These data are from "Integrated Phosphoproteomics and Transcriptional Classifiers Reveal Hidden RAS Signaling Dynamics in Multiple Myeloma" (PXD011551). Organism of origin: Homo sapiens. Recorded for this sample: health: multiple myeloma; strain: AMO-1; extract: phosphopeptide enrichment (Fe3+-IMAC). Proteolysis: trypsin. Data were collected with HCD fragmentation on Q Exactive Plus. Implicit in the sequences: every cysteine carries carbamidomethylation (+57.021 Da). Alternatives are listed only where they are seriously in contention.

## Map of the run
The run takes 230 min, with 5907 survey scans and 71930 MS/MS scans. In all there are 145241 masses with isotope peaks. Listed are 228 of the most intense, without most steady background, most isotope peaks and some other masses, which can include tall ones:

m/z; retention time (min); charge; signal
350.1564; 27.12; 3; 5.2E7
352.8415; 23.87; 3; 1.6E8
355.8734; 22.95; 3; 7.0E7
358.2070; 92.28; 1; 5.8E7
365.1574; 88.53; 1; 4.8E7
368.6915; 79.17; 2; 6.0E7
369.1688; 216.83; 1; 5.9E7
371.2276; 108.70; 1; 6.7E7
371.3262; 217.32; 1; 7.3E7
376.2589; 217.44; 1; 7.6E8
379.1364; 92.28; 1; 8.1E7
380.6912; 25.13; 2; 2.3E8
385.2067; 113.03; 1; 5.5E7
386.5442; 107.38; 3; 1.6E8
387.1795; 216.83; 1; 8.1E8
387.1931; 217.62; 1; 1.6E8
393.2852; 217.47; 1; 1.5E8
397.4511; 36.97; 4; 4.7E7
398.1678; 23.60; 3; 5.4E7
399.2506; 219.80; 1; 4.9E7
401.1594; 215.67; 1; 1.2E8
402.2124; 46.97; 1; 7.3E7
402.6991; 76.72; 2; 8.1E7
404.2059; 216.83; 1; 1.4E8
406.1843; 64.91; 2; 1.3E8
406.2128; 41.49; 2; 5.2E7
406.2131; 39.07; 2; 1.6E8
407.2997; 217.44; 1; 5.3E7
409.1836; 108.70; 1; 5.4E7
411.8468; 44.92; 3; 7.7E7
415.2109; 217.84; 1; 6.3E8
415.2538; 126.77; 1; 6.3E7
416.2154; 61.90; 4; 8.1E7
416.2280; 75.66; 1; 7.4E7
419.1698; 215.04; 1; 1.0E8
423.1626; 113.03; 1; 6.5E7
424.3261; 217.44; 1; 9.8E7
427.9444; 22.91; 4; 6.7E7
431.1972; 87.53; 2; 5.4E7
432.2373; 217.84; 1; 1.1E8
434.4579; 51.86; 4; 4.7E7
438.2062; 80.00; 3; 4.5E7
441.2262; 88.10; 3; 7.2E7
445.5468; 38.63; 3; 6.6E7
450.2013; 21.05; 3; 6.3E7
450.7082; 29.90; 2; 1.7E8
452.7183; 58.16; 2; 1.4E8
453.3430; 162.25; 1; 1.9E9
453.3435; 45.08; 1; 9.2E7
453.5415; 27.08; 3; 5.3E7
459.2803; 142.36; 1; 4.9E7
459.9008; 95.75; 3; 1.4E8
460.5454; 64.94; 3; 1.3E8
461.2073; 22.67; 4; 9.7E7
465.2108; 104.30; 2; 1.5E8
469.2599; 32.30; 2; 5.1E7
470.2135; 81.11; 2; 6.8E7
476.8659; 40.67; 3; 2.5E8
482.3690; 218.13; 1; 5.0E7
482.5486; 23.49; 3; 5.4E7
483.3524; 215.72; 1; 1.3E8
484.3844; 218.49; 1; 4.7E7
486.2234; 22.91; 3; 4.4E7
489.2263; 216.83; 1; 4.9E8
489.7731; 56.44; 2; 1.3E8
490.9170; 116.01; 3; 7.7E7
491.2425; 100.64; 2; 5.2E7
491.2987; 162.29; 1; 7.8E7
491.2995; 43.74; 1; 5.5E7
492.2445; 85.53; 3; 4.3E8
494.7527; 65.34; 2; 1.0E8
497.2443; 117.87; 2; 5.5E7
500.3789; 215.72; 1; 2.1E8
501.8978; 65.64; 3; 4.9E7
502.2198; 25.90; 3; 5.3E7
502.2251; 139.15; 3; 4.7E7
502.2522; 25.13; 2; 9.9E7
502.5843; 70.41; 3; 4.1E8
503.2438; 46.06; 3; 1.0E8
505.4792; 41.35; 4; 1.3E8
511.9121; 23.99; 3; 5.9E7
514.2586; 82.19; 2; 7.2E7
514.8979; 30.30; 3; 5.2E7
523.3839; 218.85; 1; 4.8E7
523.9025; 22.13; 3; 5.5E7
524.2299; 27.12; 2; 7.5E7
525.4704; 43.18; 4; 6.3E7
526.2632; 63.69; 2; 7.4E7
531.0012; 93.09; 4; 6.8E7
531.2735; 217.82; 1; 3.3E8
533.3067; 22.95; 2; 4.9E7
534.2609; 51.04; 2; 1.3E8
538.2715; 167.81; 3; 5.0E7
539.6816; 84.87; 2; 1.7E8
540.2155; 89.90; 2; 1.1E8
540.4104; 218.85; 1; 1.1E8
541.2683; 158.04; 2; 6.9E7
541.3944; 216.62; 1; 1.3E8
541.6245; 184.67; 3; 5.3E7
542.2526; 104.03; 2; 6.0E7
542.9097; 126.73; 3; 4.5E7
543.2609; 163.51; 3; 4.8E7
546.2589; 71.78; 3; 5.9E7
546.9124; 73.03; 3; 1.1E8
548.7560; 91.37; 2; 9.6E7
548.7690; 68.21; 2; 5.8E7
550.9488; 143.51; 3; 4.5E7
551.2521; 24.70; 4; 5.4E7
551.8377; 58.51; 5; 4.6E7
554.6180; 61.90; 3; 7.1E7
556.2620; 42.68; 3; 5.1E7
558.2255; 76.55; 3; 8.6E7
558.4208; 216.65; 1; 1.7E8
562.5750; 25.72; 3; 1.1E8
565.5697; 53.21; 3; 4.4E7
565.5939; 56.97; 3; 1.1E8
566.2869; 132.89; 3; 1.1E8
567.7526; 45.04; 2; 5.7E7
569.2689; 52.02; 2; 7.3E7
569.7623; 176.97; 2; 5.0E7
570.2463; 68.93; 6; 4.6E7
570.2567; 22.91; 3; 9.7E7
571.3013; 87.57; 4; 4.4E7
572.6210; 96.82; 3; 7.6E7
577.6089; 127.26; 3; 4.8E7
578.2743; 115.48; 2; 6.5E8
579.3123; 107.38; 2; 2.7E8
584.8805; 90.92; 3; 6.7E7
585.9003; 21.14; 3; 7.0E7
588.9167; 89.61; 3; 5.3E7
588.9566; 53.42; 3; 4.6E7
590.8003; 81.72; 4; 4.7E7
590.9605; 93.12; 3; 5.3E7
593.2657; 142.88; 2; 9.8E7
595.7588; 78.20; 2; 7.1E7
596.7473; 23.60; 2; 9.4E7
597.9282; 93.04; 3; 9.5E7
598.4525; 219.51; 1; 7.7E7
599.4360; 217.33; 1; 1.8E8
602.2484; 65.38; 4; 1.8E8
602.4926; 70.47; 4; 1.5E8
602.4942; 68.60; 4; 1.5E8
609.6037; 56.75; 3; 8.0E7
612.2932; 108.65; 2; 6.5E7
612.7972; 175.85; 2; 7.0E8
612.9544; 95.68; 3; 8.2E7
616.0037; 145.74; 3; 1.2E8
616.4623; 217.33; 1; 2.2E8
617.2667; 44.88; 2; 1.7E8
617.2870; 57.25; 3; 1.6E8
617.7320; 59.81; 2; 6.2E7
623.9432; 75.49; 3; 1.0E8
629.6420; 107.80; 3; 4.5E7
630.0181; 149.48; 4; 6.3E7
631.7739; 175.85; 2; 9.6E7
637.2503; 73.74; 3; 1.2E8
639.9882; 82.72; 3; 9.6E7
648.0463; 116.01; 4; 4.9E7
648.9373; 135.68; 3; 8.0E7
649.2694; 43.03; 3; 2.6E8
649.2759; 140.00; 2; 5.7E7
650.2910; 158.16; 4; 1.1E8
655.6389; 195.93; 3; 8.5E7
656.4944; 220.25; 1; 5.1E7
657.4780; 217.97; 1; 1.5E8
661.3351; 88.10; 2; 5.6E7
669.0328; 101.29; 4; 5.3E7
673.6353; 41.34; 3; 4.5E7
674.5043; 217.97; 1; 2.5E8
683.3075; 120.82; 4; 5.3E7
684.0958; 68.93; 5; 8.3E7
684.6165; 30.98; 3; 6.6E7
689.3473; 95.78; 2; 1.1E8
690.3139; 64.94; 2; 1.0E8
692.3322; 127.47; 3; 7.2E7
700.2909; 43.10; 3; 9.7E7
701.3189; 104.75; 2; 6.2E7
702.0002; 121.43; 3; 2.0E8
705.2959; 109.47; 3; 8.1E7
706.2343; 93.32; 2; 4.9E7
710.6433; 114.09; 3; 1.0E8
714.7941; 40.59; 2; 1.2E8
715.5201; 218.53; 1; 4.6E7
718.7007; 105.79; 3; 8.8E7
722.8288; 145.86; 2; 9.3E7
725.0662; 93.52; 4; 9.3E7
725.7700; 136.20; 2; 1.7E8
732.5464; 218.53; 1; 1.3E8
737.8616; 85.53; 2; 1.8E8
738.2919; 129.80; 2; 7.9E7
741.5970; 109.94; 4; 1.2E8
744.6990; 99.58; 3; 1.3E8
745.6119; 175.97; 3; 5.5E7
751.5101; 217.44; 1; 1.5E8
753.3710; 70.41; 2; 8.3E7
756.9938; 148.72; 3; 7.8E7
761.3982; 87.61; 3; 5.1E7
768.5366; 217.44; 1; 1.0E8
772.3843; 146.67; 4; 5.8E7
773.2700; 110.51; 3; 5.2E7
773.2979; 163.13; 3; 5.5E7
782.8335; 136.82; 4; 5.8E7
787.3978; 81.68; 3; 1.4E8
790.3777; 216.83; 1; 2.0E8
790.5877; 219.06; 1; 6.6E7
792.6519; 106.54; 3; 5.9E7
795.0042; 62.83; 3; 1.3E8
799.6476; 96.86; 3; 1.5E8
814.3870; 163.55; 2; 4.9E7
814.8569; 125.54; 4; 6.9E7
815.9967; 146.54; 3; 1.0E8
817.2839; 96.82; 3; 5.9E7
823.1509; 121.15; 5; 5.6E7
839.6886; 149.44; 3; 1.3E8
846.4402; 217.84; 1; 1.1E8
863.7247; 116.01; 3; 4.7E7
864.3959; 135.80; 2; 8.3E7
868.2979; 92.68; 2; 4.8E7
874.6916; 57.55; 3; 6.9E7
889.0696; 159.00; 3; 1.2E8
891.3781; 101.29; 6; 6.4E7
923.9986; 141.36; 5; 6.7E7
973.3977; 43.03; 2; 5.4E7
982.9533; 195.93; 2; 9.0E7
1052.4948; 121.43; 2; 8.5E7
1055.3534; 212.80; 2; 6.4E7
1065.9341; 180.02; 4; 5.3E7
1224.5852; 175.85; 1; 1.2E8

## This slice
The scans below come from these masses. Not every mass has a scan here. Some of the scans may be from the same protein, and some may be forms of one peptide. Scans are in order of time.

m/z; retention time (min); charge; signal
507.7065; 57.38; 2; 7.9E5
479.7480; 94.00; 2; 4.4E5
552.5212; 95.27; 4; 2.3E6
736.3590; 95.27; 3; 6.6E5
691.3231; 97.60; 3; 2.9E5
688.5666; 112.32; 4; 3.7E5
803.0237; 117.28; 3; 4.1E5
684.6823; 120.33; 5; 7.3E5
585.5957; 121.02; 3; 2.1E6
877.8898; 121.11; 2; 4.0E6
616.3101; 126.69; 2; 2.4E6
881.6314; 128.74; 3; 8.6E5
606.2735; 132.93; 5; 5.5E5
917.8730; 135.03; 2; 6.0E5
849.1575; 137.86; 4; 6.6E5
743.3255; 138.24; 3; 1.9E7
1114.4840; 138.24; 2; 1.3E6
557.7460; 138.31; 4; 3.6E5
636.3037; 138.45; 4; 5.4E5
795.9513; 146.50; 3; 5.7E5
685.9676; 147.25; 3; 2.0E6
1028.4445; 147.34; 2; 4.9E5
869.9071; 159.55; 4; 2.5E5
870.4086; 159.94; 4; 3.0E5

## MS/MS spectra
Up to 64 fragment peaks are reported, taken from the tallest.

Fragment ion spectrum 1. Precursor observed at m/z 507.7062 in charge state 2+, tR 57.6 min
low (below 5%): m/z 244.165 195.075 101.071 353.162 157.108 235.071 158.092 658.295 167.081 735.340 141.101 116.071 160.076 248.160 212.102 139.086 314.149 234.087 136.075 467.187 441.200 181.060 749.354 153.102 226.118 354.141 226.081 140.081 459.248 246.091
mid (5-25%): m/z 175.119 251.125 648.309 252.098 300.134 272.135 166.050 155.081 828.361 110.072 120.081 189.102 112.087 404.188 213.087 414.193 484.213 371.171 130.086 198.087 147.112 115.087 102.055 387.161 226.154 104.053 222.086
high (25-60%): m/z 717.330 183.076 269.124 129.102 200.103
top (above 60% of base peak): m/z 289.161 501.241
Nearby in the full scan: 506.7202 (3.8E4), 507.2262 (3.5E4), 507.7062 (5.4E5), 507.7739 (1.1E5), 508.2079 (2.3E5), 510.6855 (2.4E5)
Annotation:
175.119	y1 +R
289.161	y2 +N
404.188	y3 +D
501.241	y4 +P
251.125	y4++
648.309	y5 +F
200.103	b2 +AQ
157.108	y1-H2O
158.092	y1-NH3
272.135	y2-NH3
387.161	y3-NH3
484.213	y4-NH3
717.330	y6-H3PO4
183.076	b2-NH3
269.124	b3-H3PO4
213.087	internal-PD
101.071	imm Q
112.087	imm R-NH3
120.081	imm F
Match: AQS[Phospho]FPDNR (99%)
Source protein: Mitogen-activated protein kinase kinase kinase 3 (MAP3K3, Q99759)

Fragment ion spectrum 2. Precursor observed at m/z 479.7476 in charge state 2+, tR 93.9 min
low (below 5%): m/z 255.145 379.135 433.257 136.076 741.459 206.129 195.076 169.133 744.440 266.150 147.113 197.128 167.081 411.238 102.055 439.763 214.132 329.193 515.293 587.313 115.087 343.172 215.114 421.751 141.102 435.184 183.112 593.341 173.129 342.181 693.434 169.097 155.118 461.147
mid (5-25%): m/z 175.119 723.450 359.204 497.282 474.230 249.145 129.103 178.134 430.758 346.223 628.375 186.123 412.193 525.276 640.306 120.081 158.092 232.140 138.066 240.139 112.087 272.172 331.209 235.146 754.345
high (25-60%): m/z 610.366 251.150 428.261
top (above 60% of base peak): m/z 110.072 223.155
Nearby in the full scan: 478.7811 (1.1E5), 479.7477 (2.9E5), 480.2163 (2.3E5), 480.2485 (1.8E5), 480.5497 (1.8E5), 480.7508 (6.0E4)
Annotation:
175.119	y1 +R
232.140	y2 +G
331.209	y3 +V
428.261	y4 +P
251.150	b2 +HL
158.092	y1-NH3
215.114	y2-NH3
411.238	y4-NH3
497.282	y5-H3PO4
249.145	y5-H3PO4++
610.366	y6-H3PO4
723.450	y7-H3PO4
346.223	b3-H2O
433.257	b4-H3PO4
223.155	a2
430.758	parent-H3PO4++
169.133	internal-PV-CO
197.128	internal-PV
110.072	imm H
112.087	imm R-NH3
Match: HLLS[Phospho]PVGR (99%)
Source protein: Sphingomyelin phosphodiesterase 4 (SMPD4, Q9NXE4)

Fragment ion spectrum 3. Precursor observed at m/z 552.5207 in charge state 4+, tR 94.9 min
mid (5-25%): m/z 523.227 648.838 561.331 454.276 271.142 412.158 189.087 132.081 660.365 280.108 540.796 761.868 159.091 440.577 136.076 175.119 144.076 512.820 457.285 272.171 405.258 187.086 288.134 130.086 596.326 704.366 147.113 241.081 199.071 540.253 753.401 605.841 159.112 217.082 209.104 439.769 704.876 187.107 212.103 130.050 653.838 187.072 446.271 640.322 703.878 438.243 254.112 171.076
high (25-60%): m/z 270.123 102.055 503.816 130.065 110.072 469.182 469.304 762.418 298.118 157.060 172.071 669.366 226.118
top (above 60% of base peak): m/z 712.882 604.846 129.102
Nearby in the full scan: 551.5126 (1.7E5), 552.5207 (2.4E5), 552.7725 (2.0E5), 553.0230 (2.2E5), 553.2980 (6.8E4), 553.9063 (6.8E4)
Annotation:
147.113	y1 +K
457.285	y4 +PGR
469.304	y8++
653.838	y11++ +SDS[Phospho]
761.868	y13++ +SE
129.102	y1-H2O
130.086	y1-NH3
503.816	y9-H3PO4++
561.331	y10-H3PO4++
604.846	y11-H3PO4++
669.366	y12-H3PO4++
712.882	y13-H3PO4++
762.418	y14-H3PO4++
298.118	b2-H2O
412.158	b3-H2O
469.182	b4-H2O
102.055	a1
288.134	a2
144.076	internal-NG-CO
159.112	internal-VS-CO
172.071	internal-NG
187.107	internal-VS
189.087	internal-SE-CO
199.071	internal-SE-H2O
217.082	internal-SE
271.142	internal-NGV
159.091	imm W
Match: EWNGVVSESDS[Phospho]PVKRPGRK (95%) or EWNGVVSES[Phospho]DSPVKRPGRK (5%)
Too few site-determining ions to place the modification firmly.
Source protein: DNA ligase 1 (LIG1, P18858)

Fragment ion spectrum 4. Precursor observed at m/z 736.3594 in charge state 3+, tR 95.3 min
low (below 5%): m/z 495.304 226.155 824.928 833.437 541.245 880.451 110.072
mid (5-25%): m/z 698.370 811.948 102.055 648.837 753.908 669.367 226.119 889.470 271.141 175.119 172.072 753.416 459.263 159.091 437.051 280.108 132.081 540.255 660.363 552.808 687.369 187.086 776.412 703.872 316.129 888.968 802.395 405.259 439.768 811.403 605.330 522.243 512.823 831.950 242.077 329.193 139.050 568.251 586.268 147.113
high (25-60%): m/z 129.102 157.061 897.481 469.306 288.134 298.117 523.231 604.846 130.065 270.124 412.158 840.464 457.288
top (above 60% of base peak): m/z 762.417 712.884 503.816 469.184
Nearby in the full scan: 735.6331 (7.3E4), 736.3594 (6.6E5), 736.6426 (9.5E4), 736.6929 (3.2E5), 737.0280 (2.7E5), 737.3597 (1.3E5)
Same neutral mass as scan 3, in a different charge state and at about the same time. The peaks in common include that scan's y1, y4 and y8++.
Annotation:
147.113	y1 +K
457.288	y4 +PGR
469.306	y8++
552.808	y9++ +S[Phospho]
811.403	y14++
316.129	b2 +EW
586.268	b5 +NGV
129.102	y1-H2O
503.816	y9-H3PO4++
604.846	y11-H3PO4++
669.367	y12-H3PO4++
712.884	y13-H3PO4++
762.417	y14-H3PO4++
802.395	y14-H2O++
811.948	y15-H3PO4++
840.464	y16-H3PO4++
880.451	y16-H2O++
897.481	y17-H3PO4++
298.117	b2-H2O
412.158	b3-H2O
469.184	b4-H2O
568.251	b5-H2O
102.055	a1
288.134	a2
172.072	internal-NG
271.141	internal-NGV
159.091	imm W
Match: EWNGVVSESDS[Phospho]PVKRPGRK (95%)
Source protein: DNA ligase 1 (LIG1, P18858)

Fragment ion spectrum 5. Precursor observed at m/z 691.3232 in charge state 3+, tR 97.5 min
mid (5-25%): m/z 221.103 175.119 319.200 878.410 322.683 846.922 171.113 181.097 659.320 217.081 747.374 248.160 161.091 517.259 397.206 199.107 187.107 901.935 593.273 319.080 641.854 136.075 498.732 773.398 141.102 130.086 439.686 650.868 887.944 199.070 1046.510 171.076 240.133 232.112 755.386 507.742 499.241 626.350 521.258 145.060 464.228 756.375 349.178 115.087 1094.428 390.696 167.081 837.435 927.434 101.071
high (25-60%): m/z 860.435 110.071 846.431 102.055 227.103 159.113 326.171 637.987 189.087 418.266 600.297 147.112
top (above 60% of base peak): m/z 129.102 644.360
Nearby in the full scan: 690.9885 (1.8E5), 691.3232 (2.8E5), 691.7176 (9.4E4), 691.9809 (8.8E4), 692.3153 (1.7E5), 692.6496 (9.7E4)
Annotation:
147.112	y1 +K
248.160	y2 +T
319.200	y3 +A
418.266	y4 +V
644.360	y6 +PE
322.683	y6++
773.398	y7 +E
860.435	y8 +S
189.087	b2 +TS
517.259	b5 +KAE
129.102	y1-H2O
130.086	y1-NH3
626.350	y6-H2O
755.386	y7-H2O
756.375	y7-NH3
171.076	b2-H2O
600.297	b6-H3PO4
349.178	b7-H3PO4++
439.686	b8-H2O++
927.434	b9-H3PO4
464.228	b9-H3PO4++
1094.428	b10-H2O
507.742	b10-H3PO4++
161.091	a2
326.171	internal-PEV
397.206	internal-PEVA
102.055	imm E
Match: TSKAET[Phospho]PTESVSEPEVATK picked at isotope +1 (95%)
Source protein: DNA ligase 1 (LIG1, P18858)

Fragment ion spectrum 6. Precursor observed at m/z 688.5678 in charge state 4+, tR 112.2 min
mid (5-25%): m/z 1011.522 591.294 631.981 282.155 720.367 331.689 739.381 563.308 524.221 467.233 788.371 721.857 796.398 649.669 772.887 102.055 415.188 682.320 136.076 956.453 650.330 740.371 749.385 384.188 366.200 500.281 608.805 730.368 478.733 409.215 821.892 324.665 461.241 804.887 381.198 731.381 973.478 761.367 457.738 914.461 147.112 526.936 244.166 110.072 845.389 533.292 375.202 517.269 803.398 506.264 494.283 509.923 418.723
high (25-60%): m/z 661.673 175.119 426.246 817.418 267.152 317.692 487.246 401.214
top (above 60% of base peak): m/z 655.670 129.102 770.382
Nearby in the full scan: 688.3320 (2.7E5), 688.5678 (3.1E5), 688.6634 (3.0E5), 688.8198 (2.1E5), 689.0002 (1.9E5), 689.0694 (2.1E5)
Annotation:
175.119	y1 +R
401.214	y3 +PE
500.281	y4 +V
720.367	y6 +GY
817.418	y7 +P
409.215	y7++
457.738	y8++ +P
1011.522	y9 +P
506.264	y9++
788.371	y14++
845.389	y15++ +N
381.198	b3 +SRH
494.283	b4 +L
384.188	y3-NH3
739.381	y14-H3PO4++
796.398	y15-H3PO4++
563.308	b5-H3PO4
282.155	b5-H3PO4++
331.689	b6-H3PO4++
375.202	b7-H3PO4++
415.188	b7-H2O++
418.723	b8-H3PO4++
102.055	imm E
110.072	imm H
136.076	imm Y
Match: SRHLS[Phospho]VSSQNPGRSS[Phospho]PPPGYVPER (75%) or SRHLS[Phospho]VSSQNPGRS[Phospho]SPPPGYVPER (20%)
Too few site-determining ions to place the modification firmly.
Source protein: Mitogen-activated protein kinase kinase kinase 3 (MAP3K3, Q99759)

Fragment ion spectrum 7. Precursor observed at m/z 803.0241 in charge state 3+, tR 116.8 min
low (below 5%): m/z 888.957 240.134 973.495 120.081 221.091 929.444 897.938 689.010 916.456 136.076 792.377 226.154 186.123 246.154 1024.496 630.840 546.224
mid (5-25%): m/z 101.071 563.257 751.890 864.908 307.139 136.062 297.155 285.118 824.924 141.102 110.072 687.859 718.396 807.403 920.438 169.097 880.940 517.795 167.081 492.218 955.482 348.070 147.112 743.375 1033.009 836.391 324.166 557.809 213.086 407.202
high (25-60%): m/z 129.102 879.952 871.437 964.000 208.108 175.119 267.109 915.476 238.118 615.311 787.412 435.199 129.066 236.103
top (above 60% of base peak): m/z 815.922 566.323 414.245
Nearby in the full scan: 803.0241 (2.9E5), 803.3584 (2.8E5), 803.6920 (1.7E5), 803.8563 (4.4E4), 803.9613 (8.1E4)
Annotation:
175.119	y1 +R
246.154	y2 +A
414.245	y4 +PA
615.311	y11++
864.908	y16++
129.066	b2 +AG
517.795	y10-H3PO4++
566.323	y11-H3PO4++
630.840	y12-H3PO4++
687.859	y13-H3PO4++
751.890	y14-H3PO4++
792.377	y14-NH3++
787.412	y15-H3PO4++
815.922	y16-H3PO4++
879.952	y17-H3PO4++
915.476	y18-H3PO4++
964.000	y19-H3PO4++
285.118	b4-H3PO4
101.071	a2
141.102	internal-PA-CO
169.097	internal-PA
240.134	internal-PAA
297.155	internal-PAQ
Match: AGSS[Phospho]PAQGAQNEPPRLNAS[Phospho]PAAR (80%) or AGS[Phospho]SPAQGAQNEPPRLNAS[Phospho]PAAR (20%)
Too few site-determining ions to place the modification firmly.
Source protein: Transcription factor 20 (TCF20, Q9UGU0)

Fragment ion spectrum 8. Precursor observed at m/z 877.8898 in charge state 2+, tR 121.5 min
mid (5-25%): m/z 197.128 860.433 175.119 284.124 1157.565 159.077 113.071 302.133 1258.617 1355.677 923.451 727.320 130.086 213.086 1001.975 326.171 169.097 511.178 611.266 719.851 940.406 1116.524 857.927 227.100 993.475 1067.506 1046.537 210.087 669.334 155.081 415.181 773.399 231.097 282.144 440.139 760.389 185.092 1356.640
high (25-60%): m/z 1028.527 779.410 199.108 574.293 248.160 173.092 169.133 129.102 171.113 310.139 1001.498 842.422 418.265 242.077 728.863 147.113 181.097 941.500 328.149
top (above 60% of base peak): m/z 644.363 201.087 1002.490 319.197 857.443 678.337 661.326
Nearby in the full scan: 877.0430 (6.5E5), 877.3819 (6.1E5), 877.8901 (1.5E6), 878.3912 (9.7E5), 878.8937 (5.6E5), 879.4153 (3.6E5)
Annotation:
147.113	y1 +K
248.160	y2 +T
319.197	y3 +A
418.265	y4 +V
644.363	y6 +PE
773.399	y7 +E
940.406	y8 +S[Phospho]
727.320	y13++
201.087	b2 +AE
302.133	b3 +T
129.102	y1-H2O
130.086	y1-NH3
842.422	y8-H3PO4
941.500	y9-H3PO4
1028.527	y10-H3PO4
1157.565	y11-H3PO4
1258.617	y12-H3PO4
1355.677	y13-H3PO4
678.337	y13-H3PO4++
728.863	y14-H3PO4++
284.124	b3-H2O
611.266	b6-H2O
173.092	a2
171.113	internal-VA
181.097	internal-TP-H2O
199.108	internal-TP
213.086	internal-ET-H2O
231.097	internal-ET
310.139	internal-ETP-H2O
326.171	internal-PEV
328.149	internal-ETP
415.181	internal-PTES
Match: AETPTESVS[Phospho]EPEVATK (90%) or AETPTES[Phospho]VSEPEVATK (5%)
Too few site-determining ions to place the modification firmly.
Source protein: DNA ligase 1 (LIG1, P18858)

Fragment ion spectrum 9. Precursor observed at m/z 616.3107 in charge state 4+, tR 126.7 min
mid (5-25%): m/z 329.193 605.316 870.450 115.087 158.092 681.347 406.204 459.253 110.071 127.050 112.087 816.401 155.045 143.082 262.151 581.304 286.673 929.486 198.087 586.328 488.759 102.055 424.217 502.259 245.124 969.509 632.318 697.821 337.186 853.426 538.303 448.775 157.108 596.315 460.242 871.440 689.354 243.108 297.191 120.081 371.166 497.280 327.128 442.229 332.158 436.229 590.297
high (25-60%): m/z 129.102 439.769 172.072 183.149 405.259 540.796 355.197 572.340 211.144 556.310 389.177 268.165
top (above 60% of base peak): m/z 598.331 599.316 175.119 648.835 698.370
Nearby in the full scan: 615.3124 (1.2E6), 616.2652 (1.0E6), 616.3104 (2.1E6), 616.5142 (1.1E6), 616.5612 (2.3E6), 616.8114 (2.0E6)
Annotation:
175.119	y1 +R
329.193	y3 +PG
405.259	y7++
488.759	y8++ +S[Phospho]
697.821	y12++
143.082	b2 +AA
870.450	b8
969.509	b9 +V
157.108	y1-H2O
158.092	y1-NH3
439.769	y8-H3PO4++
497.280	y9-H3PO4++
540.796	y10-H3PO4++
605.316	y11-H3PO4++
648.835	y12-H3PO4++
698.370	y13-H3PO4++
816.401	y15-H2O++
853.426	b8-NH3
115.087	a2
102.055	imm E
112.087	imm R-NH3
Match: AALKEWNGVVSESDS[Phospho]PVKRPGR (98%)
Source protein: DNA ligase 1 (LIG1, P18858)

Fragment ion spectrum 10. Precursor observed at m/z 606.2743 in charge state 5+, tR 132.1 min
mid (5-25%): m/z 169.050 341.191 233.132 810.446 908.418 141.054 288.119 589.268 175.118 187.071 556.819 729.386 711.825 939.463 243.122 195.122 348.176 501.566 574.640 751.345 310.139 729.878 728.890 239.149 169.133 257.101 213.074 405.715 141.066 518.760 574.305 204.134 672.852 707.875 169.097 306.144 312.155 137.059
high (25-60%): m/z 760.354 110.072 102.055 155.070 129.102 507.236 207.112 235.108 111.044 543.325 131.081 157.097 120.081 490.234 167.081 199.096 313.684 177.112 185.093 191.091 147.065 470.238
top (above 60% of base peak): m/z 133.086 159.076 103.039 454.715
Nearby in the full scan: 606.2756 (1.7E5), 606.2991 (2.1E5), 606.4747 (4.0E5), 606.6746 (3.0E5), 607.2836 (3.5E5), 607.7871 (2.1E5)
Annotation: -
Match: unassigned

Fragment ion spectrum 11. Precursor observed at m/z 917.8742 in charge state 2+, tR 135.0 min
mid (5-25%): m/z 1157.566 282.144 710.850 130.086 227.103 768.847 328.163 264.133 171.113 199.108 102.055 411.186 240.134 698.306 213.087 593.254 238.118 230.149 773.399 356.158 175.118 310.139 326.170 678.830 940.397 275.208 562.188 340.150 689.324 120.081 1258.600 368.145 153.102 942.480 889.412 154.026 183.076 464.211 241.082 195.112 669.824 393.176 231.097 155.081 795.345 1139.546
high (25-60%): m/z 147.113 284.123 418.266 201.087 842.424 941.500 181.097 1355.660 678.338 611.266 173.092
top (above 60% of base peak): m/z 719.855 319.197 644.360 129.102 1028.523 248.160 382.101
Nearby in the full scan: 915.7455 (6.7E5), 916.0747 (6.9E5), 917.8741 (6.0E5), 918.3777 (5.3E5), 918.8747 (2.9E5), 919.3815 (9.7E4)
Compared with scan 8, the neutral mass is about 79.97 Da heavier. The peaks in common include scan 8's b2, y1, y2, y3, y4, y6, y7 and y8. Moved by the same mass: that scan's b3 to 382.101.
Annotation:
147.113	y1 +K
248.160	y2 +T
319.197	y3 +A
418.266	y4 +V
644.360	y6 +PE
773.399	y7 +E
940.397	y8 +S[Phospho]
201.087	b2 +AE
382.101	b3 +T[Phospho]
129.102	y1-H2O
130.086	y1-NH3
230.149	y2-H2O
842.424	y8-H3PO4
941.500	y9-H3PO4
1028.523	y10-H3PO4
1157.566	y11-H3PO4
1355.660	y13-H3PO4
678.338	y13-H3PO4++
768.847	y14-H3PO4++
183.076	b2-H2O
284.123	b3-H3PO4
562.188	b5-H2O
611.266	b6-H3PO4
173.092	a2
171.113	internal-VA
181.097	internal-PT-H2O
199.108	internal-PT
213.087	internal-TE-H2O
227.103	internal-EP
231.097	internal-TE
326.170	internal-PEV
102.055	imm E
Match: AET[Phospho]PTESVS[Phospho]EPEVATK (99%)
Source protein: DNA ligase 1 (LIG1, P18858)

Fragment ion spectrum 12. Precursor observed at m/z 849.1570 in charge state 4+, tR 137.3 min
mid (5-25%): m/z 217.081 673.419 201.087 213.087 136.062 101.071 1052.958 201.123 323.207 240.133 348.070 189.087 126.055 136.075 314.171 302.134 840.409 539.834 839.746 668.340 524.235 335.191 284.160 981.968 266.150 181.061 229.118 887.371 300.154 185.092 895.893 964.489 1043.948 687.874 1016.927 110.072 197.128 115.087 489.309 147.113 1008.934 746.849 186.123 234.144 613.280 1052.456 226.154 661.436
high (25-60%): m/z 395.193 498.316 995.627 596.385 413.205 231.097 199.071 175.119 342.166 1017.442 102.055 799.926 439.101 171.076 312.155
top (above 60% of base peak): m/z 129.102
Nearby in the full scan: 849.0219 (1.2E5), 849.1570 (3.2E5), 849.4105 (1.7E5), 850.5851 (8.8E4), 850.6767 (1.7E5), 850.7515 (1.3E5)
Annotation:
147.113	y1 +K
234.144	y2 +S
335.191	y3 +T
673.419	y6 +PLK
995.627	y9 +PPK
498.316	y9++
687.874	y12++ +PTT[Phospho]
217.081	b2 +ES
129.102	y1-H2O
489.309	y9-H2O++
539.834	y10-H3PO4++
199.071	b2-H2O
312.155	b3-H2O
413.205	b4-H2O
613.280	b6-H2O
102.055	a1
189.087	a2
300.154	internal-AEV
302.134	internal-TEA
323.207	internal-PPK
661.436	internal-PPKPLK
101.071	imm Q
Match: ESLTEAEVATEKEGEDGDQPTT[Phospho]PPKPLKTSK picked at isotope +1 (85%) or none of these (15%)
Source protein: DNA ligase 1 (LIG1, P18858)

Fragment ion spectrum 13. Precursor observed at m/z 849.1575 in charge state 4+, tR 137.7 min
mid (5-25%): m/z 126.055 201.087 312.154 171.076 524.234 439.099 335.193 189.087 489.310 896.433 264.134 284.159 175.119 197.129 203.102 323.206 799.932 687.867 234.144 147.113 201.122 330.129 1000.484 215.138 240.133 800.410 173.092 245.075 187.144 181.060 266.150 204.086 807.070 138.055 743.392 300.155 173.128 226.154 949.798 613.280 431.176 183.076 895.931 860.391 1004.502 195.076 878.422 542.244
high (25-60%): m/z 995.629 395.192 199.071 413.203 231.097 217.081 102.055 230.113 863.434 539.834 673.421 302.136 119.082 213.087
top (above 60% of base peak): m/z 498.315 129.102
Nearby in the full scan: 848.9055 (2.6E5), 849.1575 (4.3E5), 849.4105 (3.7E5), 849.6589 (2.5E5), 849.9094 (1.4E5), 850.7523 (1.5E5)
Annotation:
147.113	y1 +K
234.144	y2 +S
335.193	y3 +T
673.421	y6 +PLK
995.629	y9 +PPK
498.315	y9++
687.867	y12++ +PTT[Phospho]
878.422	y24+++
217.081	b2 +ES
129.102	y1-H2O
489.310	y9-H2O++
539.834	y10-H3PO4++
743.392	y13-NH3++
800.410	y14-H2O++
199.071	b2-H2O
312.154	b3-H2O
413.203	b4-H2O
542.244	b5-H2O
613.280	b6-H2O
102.055	a1
189.087	a2
300.155	internal-AEV
302.136	internal-TEA
323.206	internal-PPK
330.129	internal-EAE
431.176	internal-TEAE
Match: ESLTEAEVATEKEGEDGDQPTT[Phospho]PPKPLKTSK picked at isotope +1 (85%) or none of these (15%)
Source protein: DNA ligase 1 (LIG1, P18858)

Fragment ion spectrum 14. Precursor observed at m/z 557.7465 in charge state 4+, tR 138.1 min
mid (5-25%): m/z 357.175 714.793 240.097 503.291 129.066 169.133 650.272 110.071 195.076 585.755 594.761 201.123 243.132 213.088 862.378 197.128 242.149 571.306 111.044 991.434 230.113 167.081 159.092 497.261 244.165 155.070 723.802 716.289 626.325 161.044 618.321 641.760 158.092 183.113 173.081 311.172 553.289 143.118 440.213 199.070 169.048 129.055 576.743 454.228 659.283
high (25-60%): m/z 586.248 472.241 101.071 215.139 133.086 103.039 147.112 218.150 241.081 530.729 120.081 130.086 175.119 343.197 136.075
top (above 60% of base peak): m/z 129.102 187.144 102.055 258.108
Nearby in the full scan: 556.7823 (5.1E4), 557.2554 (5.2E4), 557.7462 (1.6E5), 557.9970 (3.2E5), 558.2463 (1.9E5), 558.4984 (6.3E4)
Annotation:
147.112	y1 +K
218.150	y2 +A
503.291	y4 +RE
618.321	y5 +D
862.378	y7 +DE
991.434	y8 +E
586.248	y14+++
215.139	b2 +TI
343.197	b3 +Q
472.241	b4 +E
571.306	b5 +V
129.102	y1-H2O
130.086	y1-NH3
201.123	y2-NH3
530.729	y9-H3PO4++
594.761	y10-H3PO4++
659.283	y11-H3PO4++
723.802	y12-H3PO4++
197.128	b2-H2O
454.228	b4-H2O
553.289	b5-H2O
187.144	a2
357.175	internal-QEV
101.071	imm Q
102.055	imm E
Match: TIQEVLEEQS[Phospho]EDEDREAK (99%)
Source protein: DNA ligase 1 (LIG1, P18858)

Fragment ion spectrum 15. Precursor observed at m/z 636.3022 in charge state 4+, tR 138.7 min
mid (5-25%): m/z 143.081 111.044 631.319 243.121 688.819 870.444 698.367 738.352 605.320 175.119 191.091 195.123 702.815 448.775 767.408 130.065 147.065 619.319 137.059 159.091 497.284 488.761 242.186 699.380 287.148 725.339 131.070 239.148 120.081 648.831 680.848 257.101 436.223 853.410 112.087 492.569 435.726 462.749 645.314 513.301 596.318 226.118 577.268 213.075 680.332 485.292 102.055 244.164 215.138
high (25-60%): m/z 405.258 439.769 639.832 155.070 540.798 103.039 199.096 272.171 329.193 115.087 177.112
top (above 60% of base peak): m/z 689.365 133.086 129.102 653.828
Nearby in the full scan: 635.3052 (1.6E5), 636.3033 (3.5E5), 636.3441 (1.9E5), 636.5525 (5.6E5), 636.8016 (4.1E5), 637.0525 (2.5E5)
Relative to scan 9, the neutral mass is about 79.97 Da heavier. The peaks in common include that scan's b2, b8, y1, y3, y7++ and y8++.
Annotation:
175.119	y1 +R
329.193	y3 +PG
485.292	y4 +R
405.258	y7++ +PVK
488.761	y8++ +S[Phospho]
143.081	b2 +AA
513.301	b5 +LKE
699.380	b6 +W
870.444	b8 +NG
435.726	b8++
439.769	y8-H3PO4++
497.284	y9-H3PO4++
540.798	y10-H3PO4++
605.320	y11-H3PO4++
688.819	y12-H3PO4++
738.352	y13-H3PO4++
853.410	b8-NH3
115.087	a2
102.055	imm E
112.087	imm R-NH3
159.091	imm W
Match: AALKEWNGVVS[Phospho]ESDS[Phospho]PVKRPGR (98%)
Source protein: DNA ligase 1 (LIG1, P18858)

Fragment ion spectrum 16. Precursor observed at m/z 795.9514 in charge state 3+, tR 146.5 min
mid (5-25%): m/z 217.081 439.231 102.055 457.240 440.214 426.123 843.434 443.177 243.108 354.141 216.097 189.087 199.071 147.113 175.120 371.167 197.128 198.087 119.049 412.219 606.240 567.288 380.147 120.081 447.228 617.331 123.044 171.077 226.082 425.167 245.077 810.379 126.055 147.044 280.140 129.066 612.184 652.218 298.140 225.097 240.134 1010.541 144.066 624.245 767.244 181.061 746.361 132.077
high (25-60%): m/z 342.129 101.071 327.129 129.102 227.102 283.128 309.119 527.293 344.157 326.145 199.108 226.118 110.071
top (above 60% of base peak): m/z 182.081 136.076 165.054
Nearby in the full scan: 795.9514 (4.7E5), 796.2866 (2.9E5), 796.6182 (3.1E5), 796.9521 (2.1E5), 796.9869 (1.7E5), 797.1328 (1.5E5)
Annotation:
182.081	y1 +Y
283.128	y2 +T
624.245	y5 +PED
216.097	b2 +QS
344.157	b3 +Q
457.240	b4 +I
380.147	y3-H2O
606.240	y5-H2O
198.087	b2-H2O
199.071	b2-NH3
326.145	b3-H2O
327.129	b3-NH3
439.231	b4-H2O
440.214	b4-NH3
567.288	b5-H2O
810.379	b7-NH3
101.071	a1
189.087	internal-DT-CO
199.108	internal-PE-CO
217.081	internal-DT
227.102	internal-PE
243.108	internal-QN
245.077	internal-ED
342.129	internal-DPE
371.167	internal-QNQ
443.177	internal-PEDT
102.055	imm E
136.076	imm Y
Match: QSQIQNQQGEDS[Phospho]GS[Phospho]DPEDTY (90%)
Source protein: DNA ligase 1 (LIG1, P18858)

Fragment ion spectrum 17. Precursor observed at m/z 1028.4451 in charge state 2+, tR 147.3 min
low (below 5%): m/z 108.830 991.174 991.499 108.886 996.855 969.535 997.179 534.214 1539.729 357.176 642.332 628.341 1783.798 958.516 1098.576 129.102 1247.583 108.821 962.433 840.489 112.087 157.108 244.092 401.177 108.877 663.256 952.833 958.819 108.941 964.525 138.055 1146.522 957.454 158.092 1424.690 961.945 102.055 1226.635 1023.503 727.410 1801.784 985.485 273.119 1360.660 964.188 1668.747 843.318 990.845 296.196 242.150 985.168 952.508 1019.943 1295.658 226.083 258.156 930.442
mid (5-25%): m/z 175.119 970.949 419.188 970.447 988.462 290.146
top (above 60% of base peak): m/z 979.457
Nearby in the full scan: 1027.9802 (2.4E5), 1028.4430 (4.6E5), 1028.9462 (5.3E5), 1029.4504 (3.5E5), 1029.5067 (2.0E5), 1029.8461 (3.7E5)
Annotation:
175.119	y1 +R
290.146	y2 +D
419.188	y3 +E
534.214	y4 +D
663.256	y5 +E
258.156	b2 +RT
628.341	b5 +IQE
727.410	b6 +V
840.489	b7 +L
969.535	b8 +E
1098.576	b9 +E
1226.635	b10 +Q
157.108	y1-H2O
158.092	y1-NH3
273.119	y2-NH3
401.177	y3-H2O
952.508	b8-NH3
1295.658	b11-H3PO4
1424.690	b12-H3PO4
1539.729	b13-H3PO4
1783.798	b15-H3PO4
979.457	parent-H3PO4++
242.150	internal-IQ
357.176	internal-QEV
102.055	imm E
112.087	imm R-NH3
Match: RTIQEVLEEQS[Phospho]EDEDR (99%)
Source protein: DNA ligase 1 (LIG1, P18858)

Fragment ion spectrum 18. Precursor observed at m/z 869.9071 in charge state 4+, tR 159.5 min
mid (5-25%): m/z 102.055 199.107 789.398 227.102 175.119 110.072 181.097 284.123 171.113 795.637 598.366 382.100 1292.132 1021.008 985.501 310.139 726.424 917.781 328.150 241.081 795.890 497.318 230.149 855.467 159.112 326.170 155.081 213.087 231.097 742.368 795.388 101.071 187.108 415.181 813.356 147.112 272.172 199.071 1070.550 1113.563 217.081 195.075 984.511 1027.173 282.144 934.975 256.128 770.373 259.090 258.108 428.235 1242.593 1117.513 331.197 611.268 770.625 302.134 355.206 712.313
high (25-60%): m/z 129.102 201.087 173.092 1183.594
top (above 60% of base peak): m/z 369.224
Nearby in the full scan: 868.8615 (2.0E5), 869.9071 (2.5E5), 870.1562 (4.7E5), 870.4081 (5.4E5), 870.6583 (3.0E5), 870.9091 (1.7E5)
Annotation:
175.119	y1 +R
272.172	y2 +P
369.224	y3 +P
497.318	y4 +K
598.366	y5 +T
726.424	y6 +Q
855.467	y7 +E
428.235	y7++
984.511	y8 +E
1242.593	y10 +EE
742.368	y12++ +LQ
934.975	y15++ +KQE
985.501	y16++ +T
1021.008	y17++ +A
1070.550	y18++ +V
1183.594	y20++ +PE
789.398	y20+++
201.087	b2 +AE
382.100	b3 +T[Phospho]
355.206	y6-NH3++
284.123	b3-H3PO4
611.268	b6-H3PO4
173.092	a2
159.112	internal-SV-CO
171.113	internal-VA
181.097	internal-PT-H2O
187.108	internal-SV
199.071	internal-ES-H2O
199.107	internal-PT
213.087	internal-TE-H2O
217.081	internal-ES
227.102	internal-EP
230.149	internal-TK
231.097	internal-TE
241.081	internal-EE-H2O
258.108	internal-QE
259.090	internal-EE
310.139	internal-PTE-H2O
326.170	internal-PEV
328.150	internal-PTE
415.181	internal-PTES
101.071	imm Q
102.055	imm E
Match: AET[Phospho]PTESVSEPEVATKQELQEEEEQTKPPR (35%) or AETPTES[Phospho]VSEPEVATKQELQEEEEQTKPPR (25%) or AETPTESVS[Phospho]EPEVATKQELQEEEEQTKPPR (25%) or AETPT[Phospho]ESVSEPEVATKQELQEEEEQTKPPR (10%)
Too few site-determining ions to place the modification firmly.
Source protein: DNA ligase 1 (LIG1, P18858)

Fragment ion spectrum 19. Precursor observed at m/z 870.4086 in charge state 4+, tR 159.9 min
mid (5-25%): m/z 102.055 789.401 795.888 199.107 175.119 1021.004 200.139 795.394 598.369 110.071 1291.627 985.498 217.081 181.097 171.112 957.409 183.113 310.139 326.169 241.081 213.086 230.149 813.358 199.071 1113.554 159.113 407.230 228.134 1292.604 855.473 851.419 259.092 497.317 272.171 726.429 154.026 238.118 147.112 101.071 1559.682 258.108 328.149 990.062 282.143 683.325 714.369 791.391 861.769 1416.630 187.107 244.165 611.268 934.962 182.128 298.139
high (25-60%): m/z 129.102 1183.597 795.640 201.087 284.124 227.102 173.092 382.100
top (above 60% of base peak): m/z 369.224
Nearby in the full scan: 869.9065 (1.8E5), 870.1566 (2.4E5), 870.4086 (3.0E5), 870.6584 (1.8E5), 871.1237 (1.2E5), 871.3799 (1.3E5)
Annotation:
175.119	y1 +R
272.171	y2 +P
369.224	y3 +P
497.317	y4 +K
598.369	y5 +T
726.429	y6 +Q
855.473	y7 +E
1113.554	y9 +EE
934.962	y15++
985.498	y16++ +T
1021.004	y17++ +A
1183.597	y20++ +PEV
789.401	y20+++
1291.627	y22++ +SE
201.087	b2 +AE
382.100	b3 +T[Phospho]
284.124	b3-H3PO4
611.268	b6-H3PO4
173.092	a2
159.113	internal-SV-CO
171.112	internal-VA
181.097	internal-PT-H2O
187.107	internal-SV
199.071	internal-ES-H2O
199.107	internal-PT
217.081	internal-ES
227.102	internal-EP
230.149	internal-TK
241.081	internal-EE-H2O
258.108	internal-QE
259.092	internal-EE
310.139	internal-PTE-H2O
326.169	internal-PEV
328.149	internal-PTE
101.071	imm Q
102.055	imm E
Match: AET[Phospho]PTESVSEPEVATKQELQEEEEQTKPPR picked at isotope +2 (95%)
Source protein: DNA ligase 1 (LIG1, P18858)

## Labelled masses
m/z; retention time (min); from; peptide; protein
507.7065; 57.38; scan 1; AQS[Phospho]FPDNR; MAP3K3
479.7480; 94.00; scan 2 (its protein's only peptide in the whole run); HLLS[Phospho]PVGR; SMPD4 (rests on one peptide)
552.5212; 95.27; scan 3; EWNGVVSESDS[Phospho]PVKRPGRK (site uncertain); LIG1
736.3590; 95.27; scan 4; EWNGVVSESDS[Phospho]PVKRPGRK; LIG1
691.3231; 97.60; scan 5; TSKAET[Phospho]PTESVSEPEVATK picked at isotope +1; LIG1
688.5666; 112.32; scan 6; SRHLS[Phospho]VSSQNPGRSS[Phospho]PPPGYVPER (site uncertain); MAP3K3
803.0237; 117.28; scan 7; AGSS[Phospho]PAQGAQNEPPRLNAS[Phospho]PAAR (site uncertain); TCF20
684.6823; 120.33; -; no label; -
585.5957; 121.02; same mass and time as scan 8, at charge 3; AETPTESVS[Phospho]EPEVATK (site uncertain); LIG1
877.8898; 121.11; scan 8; AETPTESVS[Phospho]EPEVATK (site uncertain); LIG1
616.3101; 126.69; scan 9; AALKEWNGVVSESDS[Phospho]PVKRPGR; LIG1
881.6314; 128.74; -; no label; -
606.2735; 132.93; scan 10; no label; -
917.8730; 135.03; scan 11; AET[Phospho]PTESVS[Phospho]EPEVATK; LIG1
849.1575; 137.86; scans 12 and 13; ESLTEAEVATEKEGEDGDQPTT[Phospho]PPKPLKTSK picked at isotope +1; LIG1
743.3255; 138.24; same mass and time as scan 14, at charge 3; TIQEVLEEQS[Phospho]EDEDREAK; LIG1
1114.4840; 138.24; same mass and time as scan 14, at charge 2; TIQEVLEEQS[Phospho]EDEDREAK; LIG1
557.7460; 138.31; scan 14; TIQEVLEEQS[Phospho]EDEDREAK; LIG1
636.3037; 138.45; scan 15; AALKEWNGVVS[Phospho]ESDS[Phospho]PVKRPGR; LIG1
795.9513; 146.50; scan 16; QSQIQNQQGEDS[Phospho]GS[Phospho]DPEDTY; LIG1
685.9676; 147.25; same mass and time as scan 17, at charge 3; RTIQEVLEEQS[Phospho]EDEDR; LIG1
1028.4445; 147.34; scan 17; RTIQEVLEEQS[Phospho]EDEDR; LIG1
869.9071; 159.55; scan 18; AET[Phospho]PTESVSEPEVATKQELQEEEEQTKPPR (site uncertain); LIG1
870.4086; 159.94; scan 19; AET[Phospho]PTESVSEPEVATKQELQEEEEQTKPPR picked at isotope +2; LIG1

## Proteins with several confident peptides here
- Scans 1 and 6: 2 peptides of Mitogen-activated protein kinase kinase kinase 3 (MAP3K3, Q99759). These scans cover residues 162-185 and 248-255 of its 626 residues.
- Scans 3, 4, 5, 8, 9, 11, 12, 13, 14, 15, 16, 17, 18 and 19: 9 peptides of DNA ligase 1 (LIG1, P18858). These scans cover residues 37-59, 131-149, 162-222 and 900-919 of its 919 residues.